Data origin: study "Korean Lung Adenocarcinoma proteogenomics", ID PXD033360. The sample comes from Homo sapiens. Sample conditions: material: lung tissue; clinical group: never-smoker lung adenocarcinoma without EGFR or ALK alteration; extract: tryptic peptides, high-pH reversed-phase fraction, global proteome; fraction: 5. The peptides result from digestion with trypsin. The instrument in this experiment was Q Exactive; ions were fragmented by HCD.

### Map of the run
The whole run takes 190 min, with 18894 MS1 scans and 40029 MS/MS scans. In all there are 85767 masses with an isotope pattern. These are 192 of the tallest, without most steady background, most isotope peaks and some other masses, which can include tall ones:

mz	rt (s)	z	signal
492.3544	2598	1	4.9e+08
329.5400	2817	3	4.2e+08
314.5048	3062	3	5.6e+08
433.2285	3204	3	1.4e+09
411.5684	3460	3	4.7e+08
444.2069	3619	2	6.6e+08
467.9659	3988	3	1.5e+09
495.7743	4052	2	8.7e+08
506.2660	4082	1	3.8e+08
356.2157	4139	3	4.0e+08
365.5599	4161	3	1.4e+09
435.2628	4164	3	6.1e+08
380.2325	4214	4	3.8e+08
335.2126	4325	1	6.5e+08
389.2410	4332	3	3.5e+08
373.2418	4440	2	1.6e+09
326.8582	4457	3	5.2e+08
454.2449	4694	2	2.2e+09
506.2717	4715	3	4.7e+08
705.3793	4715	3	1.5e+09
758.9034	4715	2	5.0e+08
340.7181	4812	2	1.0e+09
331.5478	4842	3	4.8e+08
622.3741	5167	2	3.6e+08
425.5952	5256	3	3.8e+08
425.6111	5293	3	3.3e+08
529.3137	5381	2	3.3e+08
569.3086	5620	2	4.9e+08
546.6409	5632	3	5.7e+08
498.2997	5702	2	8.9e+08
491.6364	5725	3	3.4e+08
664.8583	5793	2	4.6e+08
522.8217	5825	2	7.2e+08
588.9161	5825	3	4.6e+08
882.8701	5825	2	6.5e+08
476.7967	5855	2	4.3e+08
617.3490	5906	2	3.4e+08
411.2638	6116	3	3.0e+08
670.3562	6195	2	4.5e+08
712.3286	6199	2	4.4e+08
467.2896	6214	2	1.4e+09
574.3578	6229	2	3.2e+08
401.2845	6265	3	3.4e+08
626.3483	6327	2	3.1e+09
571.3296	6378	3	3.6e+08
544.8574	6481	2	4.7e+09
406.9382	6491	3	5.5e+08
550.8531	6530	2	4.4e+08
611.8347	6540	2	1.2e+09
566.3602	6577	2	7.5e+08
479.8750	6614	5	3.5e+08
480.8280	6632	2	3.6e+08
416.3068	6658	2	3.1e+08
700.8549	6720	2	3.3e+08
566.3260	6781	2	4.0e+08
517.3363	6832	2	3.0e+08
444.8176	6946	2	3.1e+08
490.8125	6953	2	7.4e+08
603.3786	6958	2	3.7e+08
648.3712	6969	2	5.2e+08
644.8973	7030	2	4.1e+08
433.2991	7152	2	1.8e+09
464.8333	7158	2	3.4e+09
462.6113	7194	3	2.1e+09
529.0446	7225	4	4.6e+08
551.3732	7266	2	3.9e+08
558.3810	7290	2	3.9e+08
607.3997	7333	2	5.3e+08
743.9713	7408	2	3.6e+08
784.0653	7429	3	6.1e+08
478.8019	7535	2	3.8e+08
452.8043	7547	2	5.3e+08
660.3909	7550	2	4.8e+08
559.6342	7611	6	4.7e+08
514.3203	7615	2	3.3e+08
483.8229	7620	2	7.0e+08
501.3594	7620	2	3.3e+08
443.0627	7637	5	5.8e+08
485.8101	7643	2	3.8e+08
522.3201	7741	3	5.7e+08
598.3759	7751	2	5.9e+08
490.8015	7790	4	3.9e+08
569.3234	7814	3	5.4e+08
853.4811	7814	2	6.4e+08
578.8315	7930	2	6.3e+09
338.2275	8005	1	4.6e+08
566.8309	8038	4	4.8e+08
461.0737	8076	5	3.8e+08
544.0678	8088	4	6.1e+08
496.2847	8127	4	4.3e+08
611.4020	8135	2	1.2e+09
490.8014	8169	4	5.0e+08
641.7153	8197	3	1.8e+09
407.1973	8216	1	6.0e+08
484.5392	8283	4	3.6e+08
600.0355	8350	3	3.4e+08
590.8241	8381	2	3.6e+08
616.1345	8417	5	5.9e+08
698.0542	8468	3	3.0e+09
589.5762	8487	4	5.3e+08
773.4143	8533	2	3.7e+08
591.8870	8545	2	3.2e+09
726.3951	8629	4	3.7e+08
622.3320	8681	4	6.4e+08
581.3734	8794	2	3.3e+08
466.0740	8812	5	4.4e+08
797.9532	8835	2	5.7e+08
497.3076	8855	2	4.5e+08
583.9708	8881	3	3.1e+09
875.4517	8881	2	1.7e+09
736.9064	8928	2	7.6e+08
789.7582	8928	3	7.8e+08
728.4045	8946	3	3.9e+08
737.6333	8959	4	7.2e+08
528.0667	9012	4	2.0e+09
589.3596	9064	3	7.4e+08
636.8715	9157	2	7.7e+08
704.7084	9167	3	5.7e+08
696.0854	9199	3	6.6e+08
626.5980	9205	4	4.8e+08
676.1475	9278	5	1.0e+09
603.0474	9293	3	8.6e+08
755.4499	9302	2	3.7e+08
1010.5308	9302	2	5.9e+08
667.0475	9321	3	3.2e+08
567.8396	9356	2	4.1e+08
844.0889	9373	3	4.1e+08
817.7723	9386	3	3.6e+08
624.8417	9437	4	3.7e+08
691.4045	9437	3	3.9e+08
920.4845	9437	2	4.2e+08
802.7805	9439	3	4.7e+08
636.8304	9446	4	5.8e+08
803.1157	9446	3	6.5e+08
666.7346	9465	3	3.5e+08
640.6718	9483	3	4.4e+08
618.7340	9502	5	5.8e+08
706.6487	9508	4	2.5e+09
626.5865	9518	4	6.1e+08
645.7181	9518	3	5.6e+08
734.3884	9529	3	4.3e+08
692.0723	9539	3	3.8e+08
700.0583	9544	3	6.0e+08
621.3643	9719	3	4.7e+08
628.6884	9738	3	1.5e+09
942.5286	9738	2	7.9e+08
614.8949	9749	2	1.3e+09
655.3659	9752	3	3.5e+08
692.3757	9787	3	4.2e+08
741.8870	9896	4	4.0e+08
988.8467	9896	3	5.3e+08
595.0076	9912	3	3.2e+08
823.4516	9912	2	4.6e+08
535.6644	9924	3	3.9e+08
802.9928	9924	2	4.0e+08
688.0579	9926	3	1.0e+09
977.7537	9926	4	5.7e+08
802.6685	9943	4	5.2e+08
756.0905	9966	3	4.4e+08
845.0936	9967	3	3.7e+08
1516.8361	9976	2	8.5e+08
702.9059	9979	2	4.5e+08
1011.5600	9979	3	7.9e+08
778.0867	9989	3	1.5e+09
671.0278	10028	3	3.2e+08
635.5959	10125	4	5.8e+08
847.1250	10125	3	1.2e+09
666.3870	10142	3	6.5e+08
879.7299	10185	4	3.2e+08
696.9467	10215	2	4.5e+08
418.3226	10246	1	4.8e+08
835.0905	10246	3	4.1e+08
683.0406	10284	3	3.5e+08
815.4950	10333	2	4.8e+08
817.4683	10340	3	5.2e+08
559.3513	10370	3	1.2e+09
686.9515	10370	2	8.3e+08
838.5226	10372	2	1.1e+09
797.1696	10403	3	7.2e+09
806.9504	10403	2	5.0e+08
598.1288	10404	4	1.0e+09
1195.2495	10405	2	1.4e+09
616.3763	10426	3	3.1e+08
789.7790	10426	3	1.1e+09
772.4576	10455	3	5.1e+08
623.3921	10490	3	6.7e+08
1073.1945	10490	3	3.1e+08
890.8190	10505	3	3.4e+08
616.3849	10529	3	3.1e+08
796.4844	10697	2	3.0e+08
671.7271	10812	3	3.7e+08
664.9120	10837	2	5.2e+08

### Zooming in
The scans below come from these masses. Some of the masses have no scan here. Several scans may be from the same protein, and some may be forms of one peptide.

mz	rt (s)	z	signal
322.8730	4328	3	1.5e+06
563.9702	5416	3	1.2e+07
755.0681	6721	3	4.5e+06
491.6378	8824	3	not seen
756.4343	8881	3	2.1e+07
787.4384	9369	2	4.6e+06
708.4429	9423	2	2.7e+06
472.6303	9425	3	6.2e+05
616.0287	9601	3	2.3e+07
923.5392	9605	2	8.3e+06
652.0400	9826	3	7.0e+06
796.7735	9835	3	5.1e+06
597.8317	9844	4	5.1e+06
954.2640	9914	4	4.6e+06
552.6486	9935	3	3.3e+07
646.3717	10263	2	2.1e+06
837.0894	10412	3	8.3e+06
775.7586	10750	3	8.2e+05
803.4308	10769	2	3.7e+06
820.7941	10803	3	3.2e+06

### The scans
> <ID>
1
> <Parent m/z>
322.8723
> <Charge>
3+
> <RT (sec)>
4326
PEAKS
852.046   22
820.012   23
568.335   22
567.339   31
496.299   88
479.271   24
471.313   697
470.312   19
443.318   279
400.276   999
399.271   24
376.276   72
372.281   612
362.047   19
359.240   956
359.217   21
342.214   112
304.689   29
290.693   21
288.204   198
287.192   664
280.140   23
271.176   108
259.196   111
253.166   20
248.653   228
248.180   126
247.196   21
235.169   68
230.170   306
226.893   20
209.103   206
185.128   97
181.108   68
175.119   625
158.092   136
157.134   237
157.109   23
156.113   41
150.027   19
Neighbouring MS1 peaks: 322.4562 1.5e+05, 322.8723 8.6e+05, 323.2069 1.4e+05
Ions assigned:
400.276 → b2
359.240 → y3
471.313 → b3
287.192 → b1
175.119 → y1
372.281 → a2
230.170 → whole tag
443.318 → a3
157.134 → internal LA-CO
248.653 → y4++
209.103 → internal AH
288.204 → y2
158.092 → y1-NH3
342.214 → y3-NH3
259.196 → a1
271.176 → y2-NH3
185.128 → internal LA
496.299 → y4
181.108 → internal AH-CO
567.339 → y5
304.689 → b4++
479.271 → y4-NH3
157.109 → y1-H2O
280.140 → internal AHA
Candidates:
- (+229.16)-GLAHAIR, 0.85
- (+229.16)-GLAHALR, 0.10
The sequence fits with Ile and with Leu.
Protein: Glutathione S-transferase Mu 3 (GSTM3, P21266) (or a close relative)

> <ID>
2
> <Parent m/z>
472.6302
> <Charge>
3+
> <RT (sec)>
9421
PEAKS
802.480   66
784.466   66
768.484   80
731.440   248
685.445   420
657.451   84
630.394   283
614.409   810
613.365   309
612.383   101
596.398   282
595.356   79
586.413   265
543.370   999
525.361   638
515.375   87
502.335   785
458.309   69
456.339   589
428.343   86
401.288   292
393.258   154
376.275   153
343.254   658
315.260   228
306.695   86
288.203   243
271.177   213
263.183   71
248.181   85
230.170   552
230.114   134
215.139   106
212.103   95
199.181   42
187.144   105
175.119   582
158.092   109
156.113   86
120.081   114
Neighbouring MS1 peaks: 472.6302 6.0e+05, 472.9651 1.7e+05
Ions assigned:
543.370 → b3
614.409 → b4
502.335 → y4
343.254 → b1
525.361 → b3-H2O
456.339 → b2
175.119 → y1
230.170 → whole tag
685.445 → b5
613.365 → y5-NH3
401.288 → y3
630.394 → y5
596.398 → b4-H2O
586.413 → a4
731.440 → y6
288.203 → y2
315.260 → a1
271.177 → y2-NH3
230.114 → internal TQ
158.092 → y1-NH3
215.139 → internal TL
187.144 → internal TL-CO
612.383 → y5-H2O
212.103 → internal TQ-H2O
515.375 → a3
428.343 → a2
306.695 → y5-H2O++
657.451 → a5
768.484 → b6-H2O
802.480 → y7
784.466 → y7-H2O
Candidates:
- (+229.16)-ILSAATQTLLR, 0.99
Protein: Protein DOP1B (DOP1B, Q9Y3R5)

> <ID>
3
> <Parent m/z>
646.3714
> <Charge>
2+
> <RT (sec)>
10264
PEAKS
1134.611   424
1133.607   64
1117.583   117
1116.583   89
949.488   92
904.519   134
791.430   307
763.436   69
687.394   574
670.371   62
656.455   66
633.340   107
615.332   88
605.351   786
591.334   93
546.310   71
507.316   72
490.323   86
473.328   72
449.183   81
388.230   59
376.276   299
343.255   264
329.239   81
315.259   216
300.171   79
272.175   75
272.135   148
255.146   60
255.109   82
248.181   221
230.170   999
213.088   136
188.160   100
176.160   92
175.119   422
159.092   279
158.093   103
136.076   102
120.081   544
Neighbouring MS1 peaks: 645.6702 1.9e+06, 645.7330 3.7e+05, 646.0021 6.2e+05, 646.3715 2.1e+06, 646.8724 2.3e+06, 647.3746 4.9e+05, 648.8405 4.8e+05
Ions assigned:
230.170 → whole tag
605.351 → b3
687.394 → y5
120.081 → F immonium
175.119 → y1
791.430 → b4
159.092 → W immonium
343.255 → b1
315.259 → a1
272.135 → y2-NH3
904.519 → b5
158.093 → y1-NH3
949.488 → y7
490.323 → b2
449.183 → internal FDW
300.171 → internal WI
272.175 → internal WI-CO
763.436 → a4
670.371 → y5-NH3
388.230 → y3
Candidates:
- (+229.16)-LFDWIVNR, 0.99
Protein: Unconventional myosin-Ia (MYO1A, Q9UBC5)

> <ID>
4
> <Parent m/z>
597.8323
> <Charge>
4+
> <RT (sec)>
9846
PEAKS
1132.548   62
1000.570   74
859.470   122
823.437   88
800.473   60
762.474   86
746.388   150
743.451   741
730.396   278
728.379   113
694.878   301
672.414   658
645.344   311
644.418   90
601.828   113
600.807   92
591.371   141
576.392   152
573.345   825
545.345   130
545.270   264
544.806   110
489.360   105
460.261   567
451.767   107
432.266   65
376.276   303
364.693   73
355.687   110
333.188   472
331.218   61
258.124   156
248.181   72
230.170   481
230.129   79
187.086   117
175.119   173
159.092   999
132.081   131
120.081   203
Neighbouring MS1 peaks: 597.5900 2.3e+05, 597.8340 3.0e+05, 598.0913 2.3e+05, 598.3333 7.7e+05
Ions assigned:
159.092 → W immonium
573.345 → b3
743.451 → b5
672.414 → b4
460.261 → b2
230.170 → whole tag
333.188 → y3
645.344 → y9++
694.878 → y10++
730.396 → y11++
545.270 → y5
175.119 → y1
258.124 → internal AW
545.345 → a3
601.828 → y8++
544.806 → y7++
451.767 → y6++
644.418 → a4
823.437 → y12++
230.129 → internal AW-CO
1000.570 → b7
432.266 → a2
331.218 → b1
Candidates:
- (+229.16)-TELVAWAVSNWK(+229.16)PDSAR, 0.99
Protein: 3-galactosyl-N-acetylglucosaminide 4-alpha-L-fucosyltransferase FUT3 (FUT3, P21217) (or a close relative)

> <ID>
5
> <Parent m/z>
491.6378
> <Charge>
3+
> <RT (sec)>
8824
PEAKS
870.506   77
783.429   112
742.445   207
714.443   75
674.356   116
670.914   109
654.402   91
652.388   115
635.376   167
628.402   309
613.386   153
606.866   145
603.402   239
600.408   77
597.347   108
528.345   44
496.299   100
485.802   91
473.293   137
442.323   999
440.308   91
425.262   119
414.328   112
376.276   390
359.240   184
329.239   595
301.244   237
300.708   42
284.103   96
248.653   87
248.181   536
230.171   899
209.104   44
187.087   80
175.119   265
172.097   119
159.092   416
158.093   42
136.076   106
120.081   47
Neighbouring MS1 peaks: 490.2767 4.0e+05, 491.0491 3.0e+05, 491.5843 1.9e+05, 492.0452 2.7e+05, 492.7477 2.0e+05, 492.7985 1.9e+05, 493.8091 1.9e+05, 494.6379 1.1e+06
Ions assigned:
442.323 → b2
230.171 → whole tag
329.239 → b1
159.092 → W immonium
376.276 → y1
628.402 → b3
603.402 → y3
301.244 → a1
742.445 → b4
473.293 → y2-NH3
414.328 → a2
870.506 → b5
600.408 → a3
Candidates:
- (+229.16)-VLWNQLNK(+229.16), 0.98
Protein: Protein DOP1B (DOP1B, Q9Y3R5)

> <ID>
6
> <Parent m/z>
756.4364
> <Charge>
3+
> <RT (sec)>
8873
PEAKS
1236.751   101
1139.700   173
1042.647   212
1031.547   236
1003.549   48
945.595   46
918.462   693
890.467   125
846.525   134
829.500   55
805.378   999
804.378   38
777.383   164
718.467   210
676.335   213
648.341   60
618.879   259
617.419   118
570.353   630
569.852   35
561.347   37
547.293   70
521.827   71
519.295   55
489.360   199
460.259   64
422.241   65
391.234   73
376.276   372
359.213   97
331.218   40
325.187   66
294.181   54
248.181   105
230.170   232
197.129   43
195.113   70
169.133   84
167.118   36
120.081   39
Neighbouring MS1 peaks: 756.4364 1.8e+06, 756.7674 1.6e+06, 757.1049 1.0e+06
Ions assigned:
805.378 → b5
918.462 → b6
570.353 → y8++
376.276 → y1
618.879 → y9++
1031.547 → b7
230.170 → whole tag
676.335 → b4
1042.647 → y7
718.467 → y4
489.360 → y2
1139.700 → y8
777.383 → a5
846.525 → y5
890.467 → a6
617.419 → y3
1236.751 → y9
359.213 → b1
169.133 → internal PV-CO
391.234 → internal PPPV
521.827 → y7++
547.293 → b3
195.113 → internal PP
325.187 → internal PVQ
422.241 → internal PPVQ
460.259 → b2
648.341 → a4
829.500 → y5-NH3
519.295 → a3
294.181 → internal PPV
1003.549 → a7
945.595 → y6
197.129 → internal PV
331.218 → a1
561.347 → y8-H2O++
167.118 → internal PP-CO
Candidates:
- (+229.16)-ETSEELLPPPVQTQIK(+229.16), 0.99
Protein: NADH dehydrogenase [ubiquinone] 1 alpha subcomplex assembly factor 2 (NDUFAF2, Q8N183)

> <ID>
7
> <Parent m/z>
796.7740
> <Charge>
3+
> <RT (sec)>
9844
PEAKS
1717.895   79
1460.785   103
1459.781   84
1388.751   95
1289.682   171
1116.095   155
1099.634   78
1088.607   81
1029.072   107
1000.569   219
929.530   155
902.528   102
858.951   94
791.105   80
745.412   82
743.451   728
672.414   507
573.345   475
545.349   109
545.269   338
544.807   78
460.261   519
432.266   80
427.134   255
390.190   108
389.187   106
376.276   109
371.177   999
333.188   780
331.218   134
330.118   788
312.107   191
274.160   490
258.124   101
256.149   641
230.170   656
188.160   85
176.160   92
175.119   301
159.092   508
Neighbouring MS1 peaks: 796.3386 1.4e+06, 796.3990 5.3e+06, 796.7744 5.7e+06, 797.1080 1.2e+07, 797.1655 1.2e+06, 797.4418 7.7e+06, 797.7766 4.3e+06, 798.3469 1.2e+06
Same neutral mass as scan 4, in a different charge state and at about the same time. Shared peaks include that scan's b3, b4, b5, b7, y1, y3, y5 and y7++.
Ions assigned:
333.188 → y3
743.451 → b5
230.170 → whole tag
460.261 → b2
159.092 → W immonium
672.414 → b4
573.345 → b3
545.269 → y5
175.119 → y1
1000.569 → b7
1289.682 → y9
929.530 → b6
331.218 → b1
545.349 → a3
1460.785 → y11 isotope
902.528 → y6
258.124 → internal AW
1388.751 → y10
858.951 → y13++
1459.781 → y11
1088.607 → y7
432.266 → a2
791.105 → precursor-NH3+++
1099.634 → b8
544.807 → y7++
Candidates:
- (+229.16)-TELVAWAVSNWK(+229.16)PDSAR, 0.99
Protein: 3-galactosyl-N-acetylglucosaminide 4-alpha-L-fucosyltransferase FUT3 (FUT3, P21217) (or a close relative)

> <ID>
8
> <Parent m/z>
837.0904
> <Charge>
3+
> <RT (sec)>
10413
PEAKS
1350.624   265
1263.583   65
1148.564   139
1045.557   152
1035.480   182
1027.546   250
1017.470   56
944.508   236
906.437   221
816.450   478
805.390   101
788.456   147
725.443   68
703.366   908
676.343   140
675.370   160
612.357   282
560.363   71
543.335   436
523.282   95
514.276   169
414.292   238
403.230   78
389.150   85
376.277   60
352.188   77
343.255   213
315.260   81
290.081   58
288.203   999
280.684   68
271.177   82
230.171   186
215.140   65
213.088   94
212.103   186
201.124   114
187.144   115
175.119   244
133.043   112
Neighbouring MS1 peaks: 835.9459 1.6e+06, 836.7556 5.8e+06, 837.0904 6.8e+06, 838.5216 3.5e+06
Ions assigned:
288.203 → y2
703.366 → b4
816.450 → b5
543.335 → b3
1350.624 → y11
1027.546 → b7-H2O
175.119 → y1
414.292 → b2
944.508 → b6
906.437 → y7
343.255 → b1
230.171 → whole tag
1035.480 → y8
675.370 → a4
1045.557 → b7
788.456 → a5
676.343 → y5
1148.564 → y9
187.144 → internal TI-CO
201.124 → internal IS
133.043 → C(cam) immonium
805.390 → y6
389.150 → internal C(+57.02)LD
271.177 → y2-NH3
315.260 → a1
403.230 → y3
215.140 → internal TI
1263.583 → y10
290.081 → internal EC(+57.02)
1017.470 → y8-H2O
Candidates:
- (+229.16)-IAEC(+57.02)LQTISDLETEC(+57.02)LDLR isolated at M+1, 0.99
Protein: Autophagy-related protein 16-1 (ATG16L1, Q676U5)

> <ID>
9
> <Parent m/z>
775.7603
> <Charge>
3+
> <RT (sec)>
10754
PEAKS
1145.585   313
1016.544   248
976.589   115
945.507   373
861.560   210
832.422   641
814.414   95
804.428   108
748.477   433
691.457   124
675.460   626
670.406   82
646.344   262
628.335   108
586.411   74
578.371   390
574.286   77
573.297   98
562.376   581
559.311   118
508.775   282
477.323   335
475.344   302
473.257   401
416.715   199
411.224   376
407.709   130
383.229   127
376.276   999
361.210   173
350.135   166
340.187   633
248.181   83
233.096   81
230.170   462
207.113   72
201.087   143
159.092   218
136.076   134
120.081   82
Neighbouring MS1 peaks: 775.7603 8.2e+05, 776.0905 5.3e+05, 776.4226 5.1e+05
Ions assigned:
376.276 → y1
832.422 → b5
675.460 → y4
562.376 → y3
230.170 → whole tag
945.507 → b6
1145.585 → b8
475.344 → y2
646.344 → b4
1016.544 → b7
159.092 → W immonium
861.560 → y6
361.210 → b1
201.087 → internal AE
559.311 → b3
628.335 → b4-H2O
804.428 → a5
814.414 → b5-H2O
233.096 → internal MT
Candidates:
- (+229.16)-MPTSWLAEMTSSVISVK(+229.16), 0.99
Protein: Coxsackievirus and adenovirus receptor (CXADR, P78310)

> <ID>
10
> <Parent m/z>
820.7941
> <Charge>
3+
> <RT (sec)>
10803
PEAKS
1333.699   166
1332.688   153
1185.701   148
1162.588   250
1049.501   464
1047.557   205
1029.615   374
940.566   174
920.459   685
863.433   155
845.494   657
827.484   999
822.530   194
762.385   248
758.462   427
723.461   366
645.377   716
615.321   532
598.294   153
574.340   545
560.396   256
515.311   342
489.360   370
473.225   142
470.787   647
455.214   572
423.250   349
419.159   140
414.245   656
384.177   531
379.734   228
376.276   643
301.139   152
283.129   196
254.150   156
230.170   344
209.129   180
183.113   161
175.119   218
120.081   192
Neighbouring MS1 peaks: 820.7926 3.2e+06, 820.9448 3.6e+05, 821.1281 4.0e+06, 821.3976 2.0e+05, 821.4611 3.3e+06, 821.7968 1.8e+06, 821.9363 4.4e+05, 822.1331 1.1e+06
Ions assigned:
827.484 → b7-H2O
645.377 → b5
920.459 → y9
845.494 → b7
574.340 → b4
615.321 → y6
1049.501 → y10
758.462 → b6
1029.615 → b9
230.170 → whole tag
1162.588 → y11
762.385 → y7
175.119 → y1
120.081 → F immonium
940.566 → b8-H2O
1333.699 → y13 isotope
863.433 → y8
598.294 → y6-NH3
1332.688 → y13
1185.701 → b11
Candidates:
- (+229.16)-STGVALSIAVGLLEGTFPNTGAR, 0.99
Protein: Protein transport protein Sec23B (SEC23B, Q15437)

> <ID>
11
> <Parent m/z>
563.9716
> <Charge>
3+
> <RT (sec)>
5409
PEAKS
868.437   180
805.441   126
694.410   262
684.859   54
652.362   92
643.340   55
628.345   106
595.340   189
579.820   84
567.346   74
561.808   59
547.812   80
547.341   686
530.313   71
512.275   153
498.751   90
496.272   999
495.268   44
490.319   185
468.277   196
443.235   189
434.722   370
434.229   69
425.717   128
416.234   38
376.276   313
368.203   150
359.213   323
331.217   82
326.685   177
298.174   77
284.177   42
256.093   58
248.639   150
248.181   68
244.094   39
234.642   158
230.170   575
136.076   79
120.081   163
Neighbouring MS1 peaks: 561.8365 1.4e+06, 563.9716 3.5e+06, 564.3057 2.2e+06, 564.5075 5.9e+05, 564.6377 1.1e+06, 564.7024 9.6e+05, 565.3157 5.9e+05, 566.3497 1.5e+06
Ions assigned:
496.272 → b2
547.341 → y3
230.170 → whole tag
434.722 → b6++
359.213 → b1
376.276 → y1
694.410 → y4
468.277 → a2
595.340 → b3
490.319 → y2
868.437 → b6
326.685 → b4++
120.081 → F immonium
248.639 → b2++
368.203 → b5-H2O++
425.717 → b6-H2O++
805.441 → y5-NH3
652.362 → b4
498.751 → b7++
331.217 → a1
298.174 → b3++
567.346 → a3
530.313 → y3-NH3
244.094 → internal DQ
Candidates:
- (+229.16)-EHVGTDQFGNK(+229.16), 0.99
Protein: NADH dehydrogenase [ubiquinone] 1 alpha subcomplex assembly factor 2 (NDUFAF2, Q8N183)

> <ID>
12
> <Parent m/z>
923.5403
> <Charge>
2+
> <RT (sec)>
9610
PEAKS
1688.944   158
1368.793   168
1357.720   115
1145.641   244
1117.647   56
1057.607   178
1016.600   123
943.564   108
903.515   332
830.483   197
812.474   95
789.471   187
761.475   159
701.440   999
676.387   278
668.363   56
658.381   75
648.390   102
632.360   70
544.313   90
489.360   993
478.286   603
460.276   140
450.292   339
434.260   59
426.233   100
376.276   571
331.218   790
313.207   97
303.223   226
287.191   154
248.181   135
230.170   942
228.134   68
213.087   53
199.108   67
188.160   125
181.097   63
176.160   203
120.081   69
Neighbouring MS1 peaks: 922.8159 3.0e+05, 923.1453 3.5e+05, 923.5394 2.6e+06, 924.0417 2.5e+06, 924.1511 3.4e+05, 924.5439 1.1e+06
Ions assigned:
701.440 → y4
489.360 → y2
230.170 → whole tag
331.218 → b1
478.286 → b2
376.276 → y1
450.292 → a2
903.515 → b6
676.387 → b4
1145.641 → b8
303.223 → a1
830.483 → y5
789.471 → b5
1057.607 → y7
1368.793 → y10
761.475 → a5
460.276 → b2-H2O
1016.600 → b7
1357.720 → b10
943.564 → y6
648.390 → a4
426.233 → internal PTIN
812.474 → y5-H2O
658.381 → b4-H2O
120.081 → F immonium
228.134 → internal IN
199.108 → internal PT
181.097 → internal PT-H2O
1117.647 → a8
668.363 → internal PTINIE
213.087 → internal PD
Candidates:
- (+229.16)-TFPTINIEPDIK(+229.16), 0.99
Protein: Glutathione peroxidase 2 (GPX2, P18283)

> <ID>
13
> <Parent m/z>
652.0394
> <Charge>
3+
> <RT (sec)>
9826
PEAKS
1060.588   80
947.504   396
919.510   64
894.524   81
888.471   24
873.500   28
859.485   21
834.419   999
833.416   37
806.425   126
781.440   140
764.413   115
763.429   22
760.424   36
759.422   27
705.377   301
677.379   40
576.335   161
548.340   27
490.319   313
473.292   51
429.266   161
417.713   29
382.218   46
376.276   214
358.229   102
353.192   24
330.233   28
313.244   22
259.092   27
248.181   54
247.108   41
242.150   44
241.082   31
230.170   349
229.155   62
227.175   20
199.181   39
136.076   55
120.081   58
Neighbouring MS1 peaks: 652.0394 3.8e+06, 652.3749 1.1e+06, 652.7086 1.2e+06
Ions assigned:
834.419 → b5
947.504 → b6
230.170 → whole tag
490.319 → y2
705.377 → b4
376.276 → y1
429.266 → b2
576.335 → b3
781.440 → y4
806.425 → a5
764.413 → y4-NH3
358.229 → b1
894.524 → y5
1060.588 → b7
919.510 → a6
120.081 → F immonium
136.076 → Y immonium
473.292 → y2-NH3
242.150 → internal LQ
677.379 → a4
199.181 → internal II-CO
241.082 → internal EE-H2O
330.233 → a1
259.092 → internal EE
548.340 → a3
763.429 → y10++
227.175 → internal II
Candidates:
- (+229.16)-QAFEEIILQYNK(+229.16), 0.99
Protein: Autophagy-related protein 16-1 (ATG16L1, Q676U5)

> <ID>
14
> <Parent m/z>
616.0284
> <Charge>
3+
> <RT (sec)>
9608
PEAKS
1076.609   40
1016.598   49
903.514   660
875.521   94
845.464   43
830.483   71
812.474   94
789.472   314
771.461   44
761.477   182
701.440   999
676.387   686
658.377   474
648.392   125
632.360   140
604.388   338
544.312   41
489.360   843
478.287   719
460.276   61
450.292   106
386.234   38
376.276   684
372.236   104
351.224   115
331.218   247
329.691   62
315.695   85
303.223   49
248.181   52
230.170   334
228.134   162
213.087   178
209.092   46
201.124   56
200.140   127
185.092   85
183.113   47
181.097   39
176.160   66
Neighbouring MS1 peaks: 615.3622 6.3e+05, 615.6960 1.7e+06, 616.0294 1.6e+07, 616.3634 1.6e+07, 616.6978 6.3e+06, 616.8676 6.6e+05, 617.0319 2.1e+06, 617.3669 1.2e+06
The same neutral mass as scan 12, in a different charge state and at about the same time. Shared peaks include scan 12's b4, b5, b6, b7, y1, y2, y4 and y5.
Ions assigned:
701.440 → y4
489.360 → y2
478.287 → b2
676.387 → b4
376.276 → y1
903.514 → b6
658.377 → b4-H2O
604.388 → y3
230.170 → whole tag
789.472 → b5
331.218 → b1
761.477 → a5
213.087 → internal PD
228.134 → internal IN
200.140 → internal IN-CO
648.392 → a4
351.224 → y4++
450.292 → a2
812.474 → y5-H2O
875.521 → a6
185.092 → internal PD-CO
830.483 → y5
460.276 → b2-H2O
1016.598 → b7
303.223 → a1
771.461 → b5-H2O
Candidates:
- (+229.16)-TFPTINIEPDIK(+229.16), 0.99
Protein: Glutathione peroxidase 2 (GPX2, P18283)

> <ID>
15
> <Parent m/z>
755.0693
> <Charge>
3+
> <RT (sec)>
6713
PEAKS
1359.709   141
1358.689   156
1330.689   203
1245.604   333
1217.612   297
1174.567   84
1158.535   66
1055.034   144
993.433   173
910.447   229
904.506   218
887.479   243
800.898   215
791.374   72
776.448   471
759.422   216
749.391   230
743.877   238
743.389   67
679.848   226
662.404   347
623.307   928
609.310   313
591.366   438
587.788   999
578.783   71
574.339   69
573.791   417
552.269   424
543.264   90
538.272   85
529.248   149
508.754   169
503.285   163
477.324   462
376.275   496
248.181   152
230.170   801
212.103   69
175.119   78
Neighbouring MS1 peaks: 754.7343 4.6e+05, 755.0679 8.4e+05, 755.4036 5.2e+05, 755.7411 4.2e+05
Ions assigned: -
Candidates: no reliable match

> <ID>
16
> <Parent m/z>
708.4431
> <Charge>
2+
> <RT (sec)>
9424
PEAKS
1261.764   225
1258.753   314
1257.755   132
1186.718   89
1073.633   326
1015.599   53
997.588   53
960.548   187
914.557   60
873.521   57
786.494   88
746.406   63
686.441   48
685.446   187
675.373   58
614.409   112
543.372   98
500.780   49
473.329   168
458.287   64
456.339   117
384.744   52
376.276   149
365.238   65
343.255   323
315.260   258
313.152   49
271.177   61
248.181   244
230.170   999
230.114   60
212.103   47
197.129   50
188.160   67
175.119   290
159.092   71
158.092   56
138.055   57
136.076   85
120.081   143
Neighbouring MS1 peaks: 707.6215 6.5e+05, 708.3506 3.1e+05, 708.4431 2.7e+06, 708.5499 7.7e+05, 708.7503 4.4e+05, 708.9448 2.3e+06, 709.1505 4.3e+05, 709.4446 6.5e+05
The same neutral mass as scan 2, at another charge and at about the same time. The peaks in common include scan 2's b1, b2, b3, b4, b5 and y1.
Ions assigned:
230.170 → whole tag
1073.633 → y10
343.255 → b1
175.119 → y1
315.260 → a1
960.548 → y9
685.446 → b5
456.339 → b2
614.409 → b4
543.372 → b3
786.494 → b6
271.177 → y2-NH3
914.557 → b7
230.114 → internal TQ
873.521 → y8
158.092 → y1-NH3
1015.599 → b8
997.588 → b8-H2O
212.103 → internal TQ-H2O
Candidates:
- (+229.16)-ILSAATQTLLR, 0.99
Protein: Protein DOP1B (DOP1B, Q9Y3R5)

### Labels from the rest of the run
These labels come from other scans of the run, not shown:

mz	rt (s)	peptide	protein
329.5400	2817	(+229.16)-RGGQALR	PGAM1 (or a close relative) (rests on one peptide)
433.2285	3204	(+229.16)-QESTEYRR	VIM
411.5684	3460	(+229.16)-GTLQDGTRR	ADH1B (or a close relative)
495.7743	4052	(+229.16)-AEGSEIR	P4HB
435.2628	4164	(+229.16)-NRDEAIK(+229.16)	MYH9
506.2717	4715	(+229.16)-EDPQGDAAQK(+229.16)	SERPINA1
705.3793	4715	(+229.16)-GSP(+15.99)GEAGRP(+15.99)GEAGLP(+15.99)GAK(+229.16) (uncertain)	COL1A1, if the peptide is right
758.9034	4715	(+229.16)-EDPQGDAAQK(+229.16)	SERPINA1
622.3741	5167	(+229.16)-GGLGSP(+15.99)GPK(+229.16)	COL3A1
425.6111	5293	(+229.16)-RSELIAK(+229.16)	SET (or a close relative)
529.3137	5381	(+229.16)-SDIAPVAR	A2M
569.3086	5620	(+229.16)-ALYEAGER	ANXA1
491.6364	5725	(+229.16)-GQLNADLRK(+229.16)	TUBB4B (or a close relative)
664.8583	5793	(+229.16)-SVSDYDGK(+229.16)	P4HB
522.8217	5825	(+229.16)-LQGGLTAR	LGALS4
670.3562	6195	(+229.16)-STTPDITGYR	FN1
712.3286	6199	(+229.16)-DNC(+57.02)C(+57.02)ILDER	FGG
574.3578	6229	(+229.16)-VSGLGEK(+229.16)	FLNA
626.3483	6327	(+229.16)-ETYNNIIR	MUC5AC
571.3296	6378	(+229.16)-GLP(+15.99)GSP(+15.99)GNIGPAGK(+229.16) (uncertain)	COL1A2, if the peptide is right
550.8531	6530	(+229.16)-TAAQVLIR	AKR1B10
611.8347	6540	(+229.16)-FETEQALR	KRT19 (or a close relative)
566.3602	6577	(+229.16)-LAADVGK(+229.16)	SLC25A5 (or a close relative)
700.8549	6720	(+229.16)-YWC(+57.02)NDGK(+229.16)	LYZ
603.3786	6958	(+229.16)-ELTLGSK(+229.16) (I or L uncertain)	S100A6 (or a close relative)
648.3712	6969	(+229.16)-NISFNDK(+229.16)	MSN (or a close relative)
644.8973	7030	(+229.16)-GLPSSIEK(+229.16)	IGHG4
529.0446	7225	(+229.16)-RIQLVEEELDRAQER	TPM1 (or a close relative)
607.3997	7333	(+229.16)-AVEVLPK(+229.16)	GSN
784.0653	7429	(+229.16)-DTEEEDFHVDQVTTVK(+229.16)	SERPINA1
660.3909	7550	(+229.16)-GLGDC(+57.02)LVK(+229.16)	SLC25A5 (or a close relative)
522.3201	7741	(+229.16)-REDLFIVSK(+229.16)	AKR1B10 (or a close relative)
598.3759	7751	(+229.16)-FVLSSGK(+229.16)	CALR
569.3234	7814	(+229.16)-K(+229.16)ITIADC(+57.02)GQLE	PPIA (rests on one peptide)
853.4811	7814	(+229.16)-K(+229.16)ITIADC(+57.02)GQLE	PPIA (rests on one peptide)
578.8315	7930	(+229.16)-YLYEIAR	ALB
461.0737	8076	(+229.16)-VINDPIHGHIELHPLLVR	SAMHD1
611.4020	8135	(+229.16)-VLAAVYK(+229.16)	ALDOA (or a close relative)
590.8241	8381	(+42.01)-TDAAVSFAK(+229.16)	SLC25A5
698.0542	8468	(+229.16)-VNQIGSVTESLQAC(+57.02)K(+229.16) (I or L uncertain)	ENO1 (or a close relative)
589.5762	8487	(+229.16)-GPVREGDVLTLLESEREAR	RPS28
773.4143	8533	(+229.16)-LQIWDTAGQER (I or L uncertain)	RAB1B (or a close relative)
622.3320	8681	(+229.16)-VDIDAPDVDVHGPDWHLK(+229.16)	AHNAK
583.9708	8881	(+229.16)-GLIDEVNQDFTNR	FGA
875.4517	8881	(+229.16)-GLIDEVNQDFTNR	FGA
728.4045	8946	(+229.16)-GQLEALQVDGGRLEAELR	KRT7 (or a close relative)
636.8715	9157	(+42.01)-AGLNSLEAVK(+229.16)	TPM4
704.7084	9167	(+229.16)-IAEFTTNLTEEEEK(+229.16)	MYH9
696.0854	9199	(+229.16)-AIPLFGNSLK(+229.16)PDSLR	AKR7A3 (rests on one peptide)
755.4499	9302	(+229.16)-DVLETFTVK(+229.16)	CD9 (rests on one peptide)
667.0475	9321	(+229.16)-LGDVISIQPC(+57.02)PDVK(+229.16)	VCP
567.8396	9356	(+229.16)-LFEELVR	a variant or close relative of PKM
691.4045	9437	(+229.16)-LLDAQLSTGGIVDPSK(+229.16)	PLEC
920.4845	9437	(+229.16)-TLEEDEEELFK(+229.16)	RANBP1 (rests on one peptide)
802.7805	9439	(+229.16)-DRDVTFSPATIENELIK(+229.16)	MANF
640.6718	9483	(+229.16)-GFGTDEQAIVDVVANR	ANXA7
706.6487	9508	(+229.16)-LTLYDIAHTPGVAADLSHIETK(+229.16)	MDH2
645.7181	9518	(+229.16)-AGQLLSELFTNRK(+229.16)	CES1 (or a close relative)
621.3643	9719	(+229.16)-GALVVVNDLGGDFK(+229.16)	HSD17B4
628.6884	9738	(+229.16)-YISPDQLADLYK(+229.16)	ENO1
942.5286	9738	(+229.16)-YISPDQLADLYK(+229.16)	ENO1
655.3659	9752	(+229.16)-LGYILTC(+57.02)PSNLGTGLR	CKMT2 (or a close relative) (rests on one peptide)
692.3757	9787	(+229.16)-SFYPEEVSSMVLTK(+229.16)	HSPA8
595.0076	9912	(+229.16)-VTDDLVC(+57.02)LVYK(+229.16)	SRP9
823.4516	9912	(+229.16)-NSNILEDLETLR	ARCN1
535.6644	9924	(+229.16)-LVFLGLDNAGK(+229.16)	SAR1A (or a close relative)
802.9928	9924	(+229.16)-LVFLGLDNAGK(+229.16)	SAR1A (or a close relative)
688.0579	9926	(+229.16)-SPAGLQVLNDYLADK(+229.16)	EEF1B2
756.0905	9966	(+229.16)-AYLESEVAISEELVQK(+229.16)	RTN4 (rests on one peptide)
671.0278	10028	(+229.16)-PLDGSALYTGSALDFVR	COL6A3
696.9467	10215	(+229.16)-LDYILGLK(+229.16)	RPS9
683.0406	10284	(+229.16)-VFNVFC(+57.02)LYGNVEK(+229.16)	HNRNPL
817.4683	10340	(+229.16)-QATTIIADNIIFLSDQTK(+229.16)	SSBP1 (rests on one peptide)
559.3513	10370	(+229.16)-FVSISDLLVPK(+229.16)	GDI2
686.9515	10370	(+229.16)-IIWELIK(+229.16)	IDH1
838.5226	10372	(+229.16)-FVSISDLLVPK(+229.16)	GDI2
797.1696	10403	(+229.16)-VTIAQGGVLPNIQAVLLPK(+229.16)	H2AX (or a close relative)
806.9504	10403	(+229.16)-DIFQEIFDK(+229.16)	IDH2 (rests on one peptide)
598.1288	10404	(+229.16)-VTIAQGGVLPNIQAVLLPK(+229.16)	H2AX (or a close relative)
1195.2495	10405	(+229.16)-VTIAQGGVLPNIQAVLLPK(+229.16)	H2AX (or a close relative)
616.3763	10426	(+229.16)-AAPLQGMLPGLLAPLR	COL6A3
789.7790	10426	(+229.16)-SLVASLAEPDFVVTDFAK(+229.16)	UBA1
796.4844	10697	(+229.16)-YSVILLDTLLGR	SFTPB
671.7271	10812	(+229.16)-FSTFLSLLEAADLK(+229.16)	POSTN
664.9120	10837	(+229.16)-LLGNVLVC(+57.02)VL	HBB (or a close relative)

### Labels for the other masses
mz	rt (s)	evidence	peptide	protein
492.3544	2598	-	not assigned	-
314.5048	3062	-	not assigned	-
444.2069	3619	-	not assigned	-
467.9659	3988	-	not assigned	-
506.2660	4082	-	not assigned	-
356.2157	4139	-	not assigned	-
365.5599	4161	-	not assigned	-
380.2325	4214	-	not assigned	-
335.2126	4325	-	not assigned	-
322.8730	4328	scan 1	(+229.16)-GLAHAIR	GSTM3 (or a close relative)
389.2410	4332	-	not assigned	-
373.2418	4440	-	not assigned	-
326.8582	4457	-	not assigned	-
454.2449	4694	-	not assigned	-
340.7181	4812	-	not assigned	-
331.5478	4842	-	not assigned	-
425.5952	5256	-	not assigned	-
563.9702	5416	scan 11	(+229.16)-EHVGTDQFGNK(+229.16)	NDUFAF2
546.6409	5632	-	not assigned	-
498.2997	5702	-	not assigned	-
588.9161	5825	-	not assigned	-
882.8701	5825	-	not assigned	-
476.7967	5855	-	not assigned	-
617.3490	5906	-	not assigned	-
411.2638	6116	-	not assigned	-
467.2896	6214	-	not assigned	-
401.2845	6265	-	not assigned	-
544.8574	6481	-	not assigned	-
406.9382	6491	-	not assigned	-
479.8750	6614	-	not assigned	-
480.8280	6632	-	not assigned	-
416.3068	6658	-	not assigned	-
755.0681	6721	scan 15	not assigned	-
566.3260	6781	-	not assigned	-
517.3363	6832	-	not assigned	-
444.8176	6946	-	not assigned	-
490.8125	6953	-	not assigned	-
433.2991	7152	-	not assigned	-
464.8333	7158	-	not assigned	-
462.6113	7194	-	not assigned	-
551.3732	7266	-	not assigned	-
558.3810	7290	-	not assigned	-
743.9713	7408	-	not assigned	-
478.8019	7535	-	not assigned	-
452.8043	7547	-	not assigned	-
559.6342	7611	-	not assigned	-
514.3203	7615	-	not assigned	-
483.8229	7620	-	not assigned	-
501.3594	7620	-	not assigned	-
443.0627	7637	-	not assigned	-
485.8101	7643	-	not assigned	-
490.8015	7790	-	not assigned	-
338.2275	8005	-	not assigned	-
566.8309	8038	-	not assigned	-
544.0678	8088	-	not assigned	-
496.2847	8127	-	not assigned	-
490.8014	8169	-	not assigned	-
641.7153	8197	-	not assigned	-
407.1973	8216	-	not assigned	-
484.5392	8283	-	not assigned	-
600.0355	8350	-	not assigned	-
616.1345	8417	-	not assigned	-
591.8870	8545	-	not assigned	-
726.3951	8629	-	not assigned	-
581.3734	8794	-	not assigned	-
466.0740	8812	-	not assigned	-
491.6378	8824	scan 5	(+229.16)-VLWNQLNK(+229.16)	DOP1B
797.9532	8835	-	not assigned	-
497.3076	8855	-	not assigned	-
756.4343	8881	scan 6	(+229.16)-ETSEELLPPPVQTQIK(+229.16)	NDUFAF2
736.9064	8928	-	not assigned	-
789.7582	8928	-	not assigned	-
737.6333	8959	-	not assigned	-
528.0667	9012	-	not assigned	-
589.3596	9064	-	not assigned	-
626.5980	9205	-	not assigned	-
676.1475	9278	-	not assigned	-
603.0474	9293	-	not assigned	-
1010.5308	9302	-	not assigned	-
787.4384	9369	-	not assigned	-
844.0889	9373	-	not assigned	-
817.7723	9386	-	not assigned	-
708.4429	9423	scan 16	(+229.16)-ILSAATQTLLR	DOP1B
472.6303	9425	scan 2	(+229.16)-ILSAATQTLLR	DOP1B
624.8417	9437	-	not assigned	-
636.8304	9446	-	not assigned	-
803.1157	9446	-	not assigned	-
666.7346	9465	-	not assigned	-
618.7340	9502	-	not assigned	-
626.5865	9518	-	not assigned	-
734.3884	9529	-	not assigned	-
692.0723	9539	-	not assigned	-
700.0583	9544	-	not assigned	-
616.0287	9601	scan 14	(+229.16)-TFPTINIEPDIK(+229.16)	GPX2
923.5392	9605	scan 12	(+229.16)-TFPTINIEPDIK(+229.16)	GPX2
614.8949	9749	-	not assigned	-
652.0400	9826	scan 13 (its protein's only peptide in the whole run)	(+229.16)-QAFEEIILQYNK(+229.16)	ATG16L1 (rests on one peptide)
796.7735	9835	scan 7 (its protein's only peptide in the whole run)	(+229.16)-TELVAWAVSNWK(+229.16)PDSAR	FUT3 (or a close relative) (rests on one peptide)
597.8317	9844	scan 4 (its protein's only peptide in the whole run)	(+229.16)-TELVAWAVSNWK(+229.16)PDSAR	FUT3 (or a close relative) (rests on one peptide)
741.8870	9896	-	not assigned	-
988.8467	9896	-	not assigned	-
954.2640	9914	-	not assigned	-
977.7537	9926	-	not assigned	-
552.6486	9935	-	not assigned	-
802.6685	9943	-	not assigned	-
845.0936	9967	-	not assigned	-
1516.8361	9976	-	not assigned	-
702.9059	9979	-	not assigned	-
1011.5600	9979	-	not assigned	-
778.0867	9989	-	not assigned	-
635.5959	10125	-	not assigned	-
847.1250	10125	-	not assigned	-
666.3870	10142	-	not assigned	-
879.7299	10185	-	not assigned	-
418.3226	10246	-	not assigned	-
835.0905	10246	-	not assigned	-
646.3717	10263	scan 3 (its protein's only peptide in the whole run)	(+229.16)-LFDWIVNR	MYO1A (rests on one peptide)
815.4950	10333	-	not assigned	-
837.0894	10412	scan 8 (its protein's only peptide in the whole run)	(+229.16)-IAEC(+57.02)LQTISDLETEC(+57.02)LDLR isolated at M+1	ATG16L1 (rests on one peptide)
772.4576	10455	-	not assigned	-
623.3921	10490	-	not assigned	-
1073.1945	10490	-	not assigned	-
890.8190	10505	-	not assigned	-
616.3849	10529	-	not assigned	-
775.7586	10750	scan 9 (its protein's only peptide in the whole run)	(+229.16)-MPTSWLAEMTSSVISVK(+229.16)	CXADR (rests on one peptide)
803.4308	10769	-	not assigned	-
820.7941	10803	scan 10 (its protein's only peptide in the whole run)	(+229.16)-STGVALSIAVGLLEGTFPNTGAR	SEC23B (rests on one peptide)

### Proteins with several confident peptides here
- Scans 2, 5 and 16: 2 peptides of Protein DOP1B (DOP1B, Q9Y3R5). These scans cover residues 277-287 and 879-886 of its 2298 residues.
- Scans 6 and 11: 2 peptides of NADH dehydrogenase [ubiquinone] 1 alpha subcomplex assembly factor 2 (NDUFAF2, Q8N183). These scans cover residues 21-31 and 115-130 of its 169 residues.
- Scans 8 and 13: 2 peptides of Autophagy-related protein 16-1 (ATG16L1, Q676U5). These scans cover residues 30-41 and 131-149 of its 607 residues.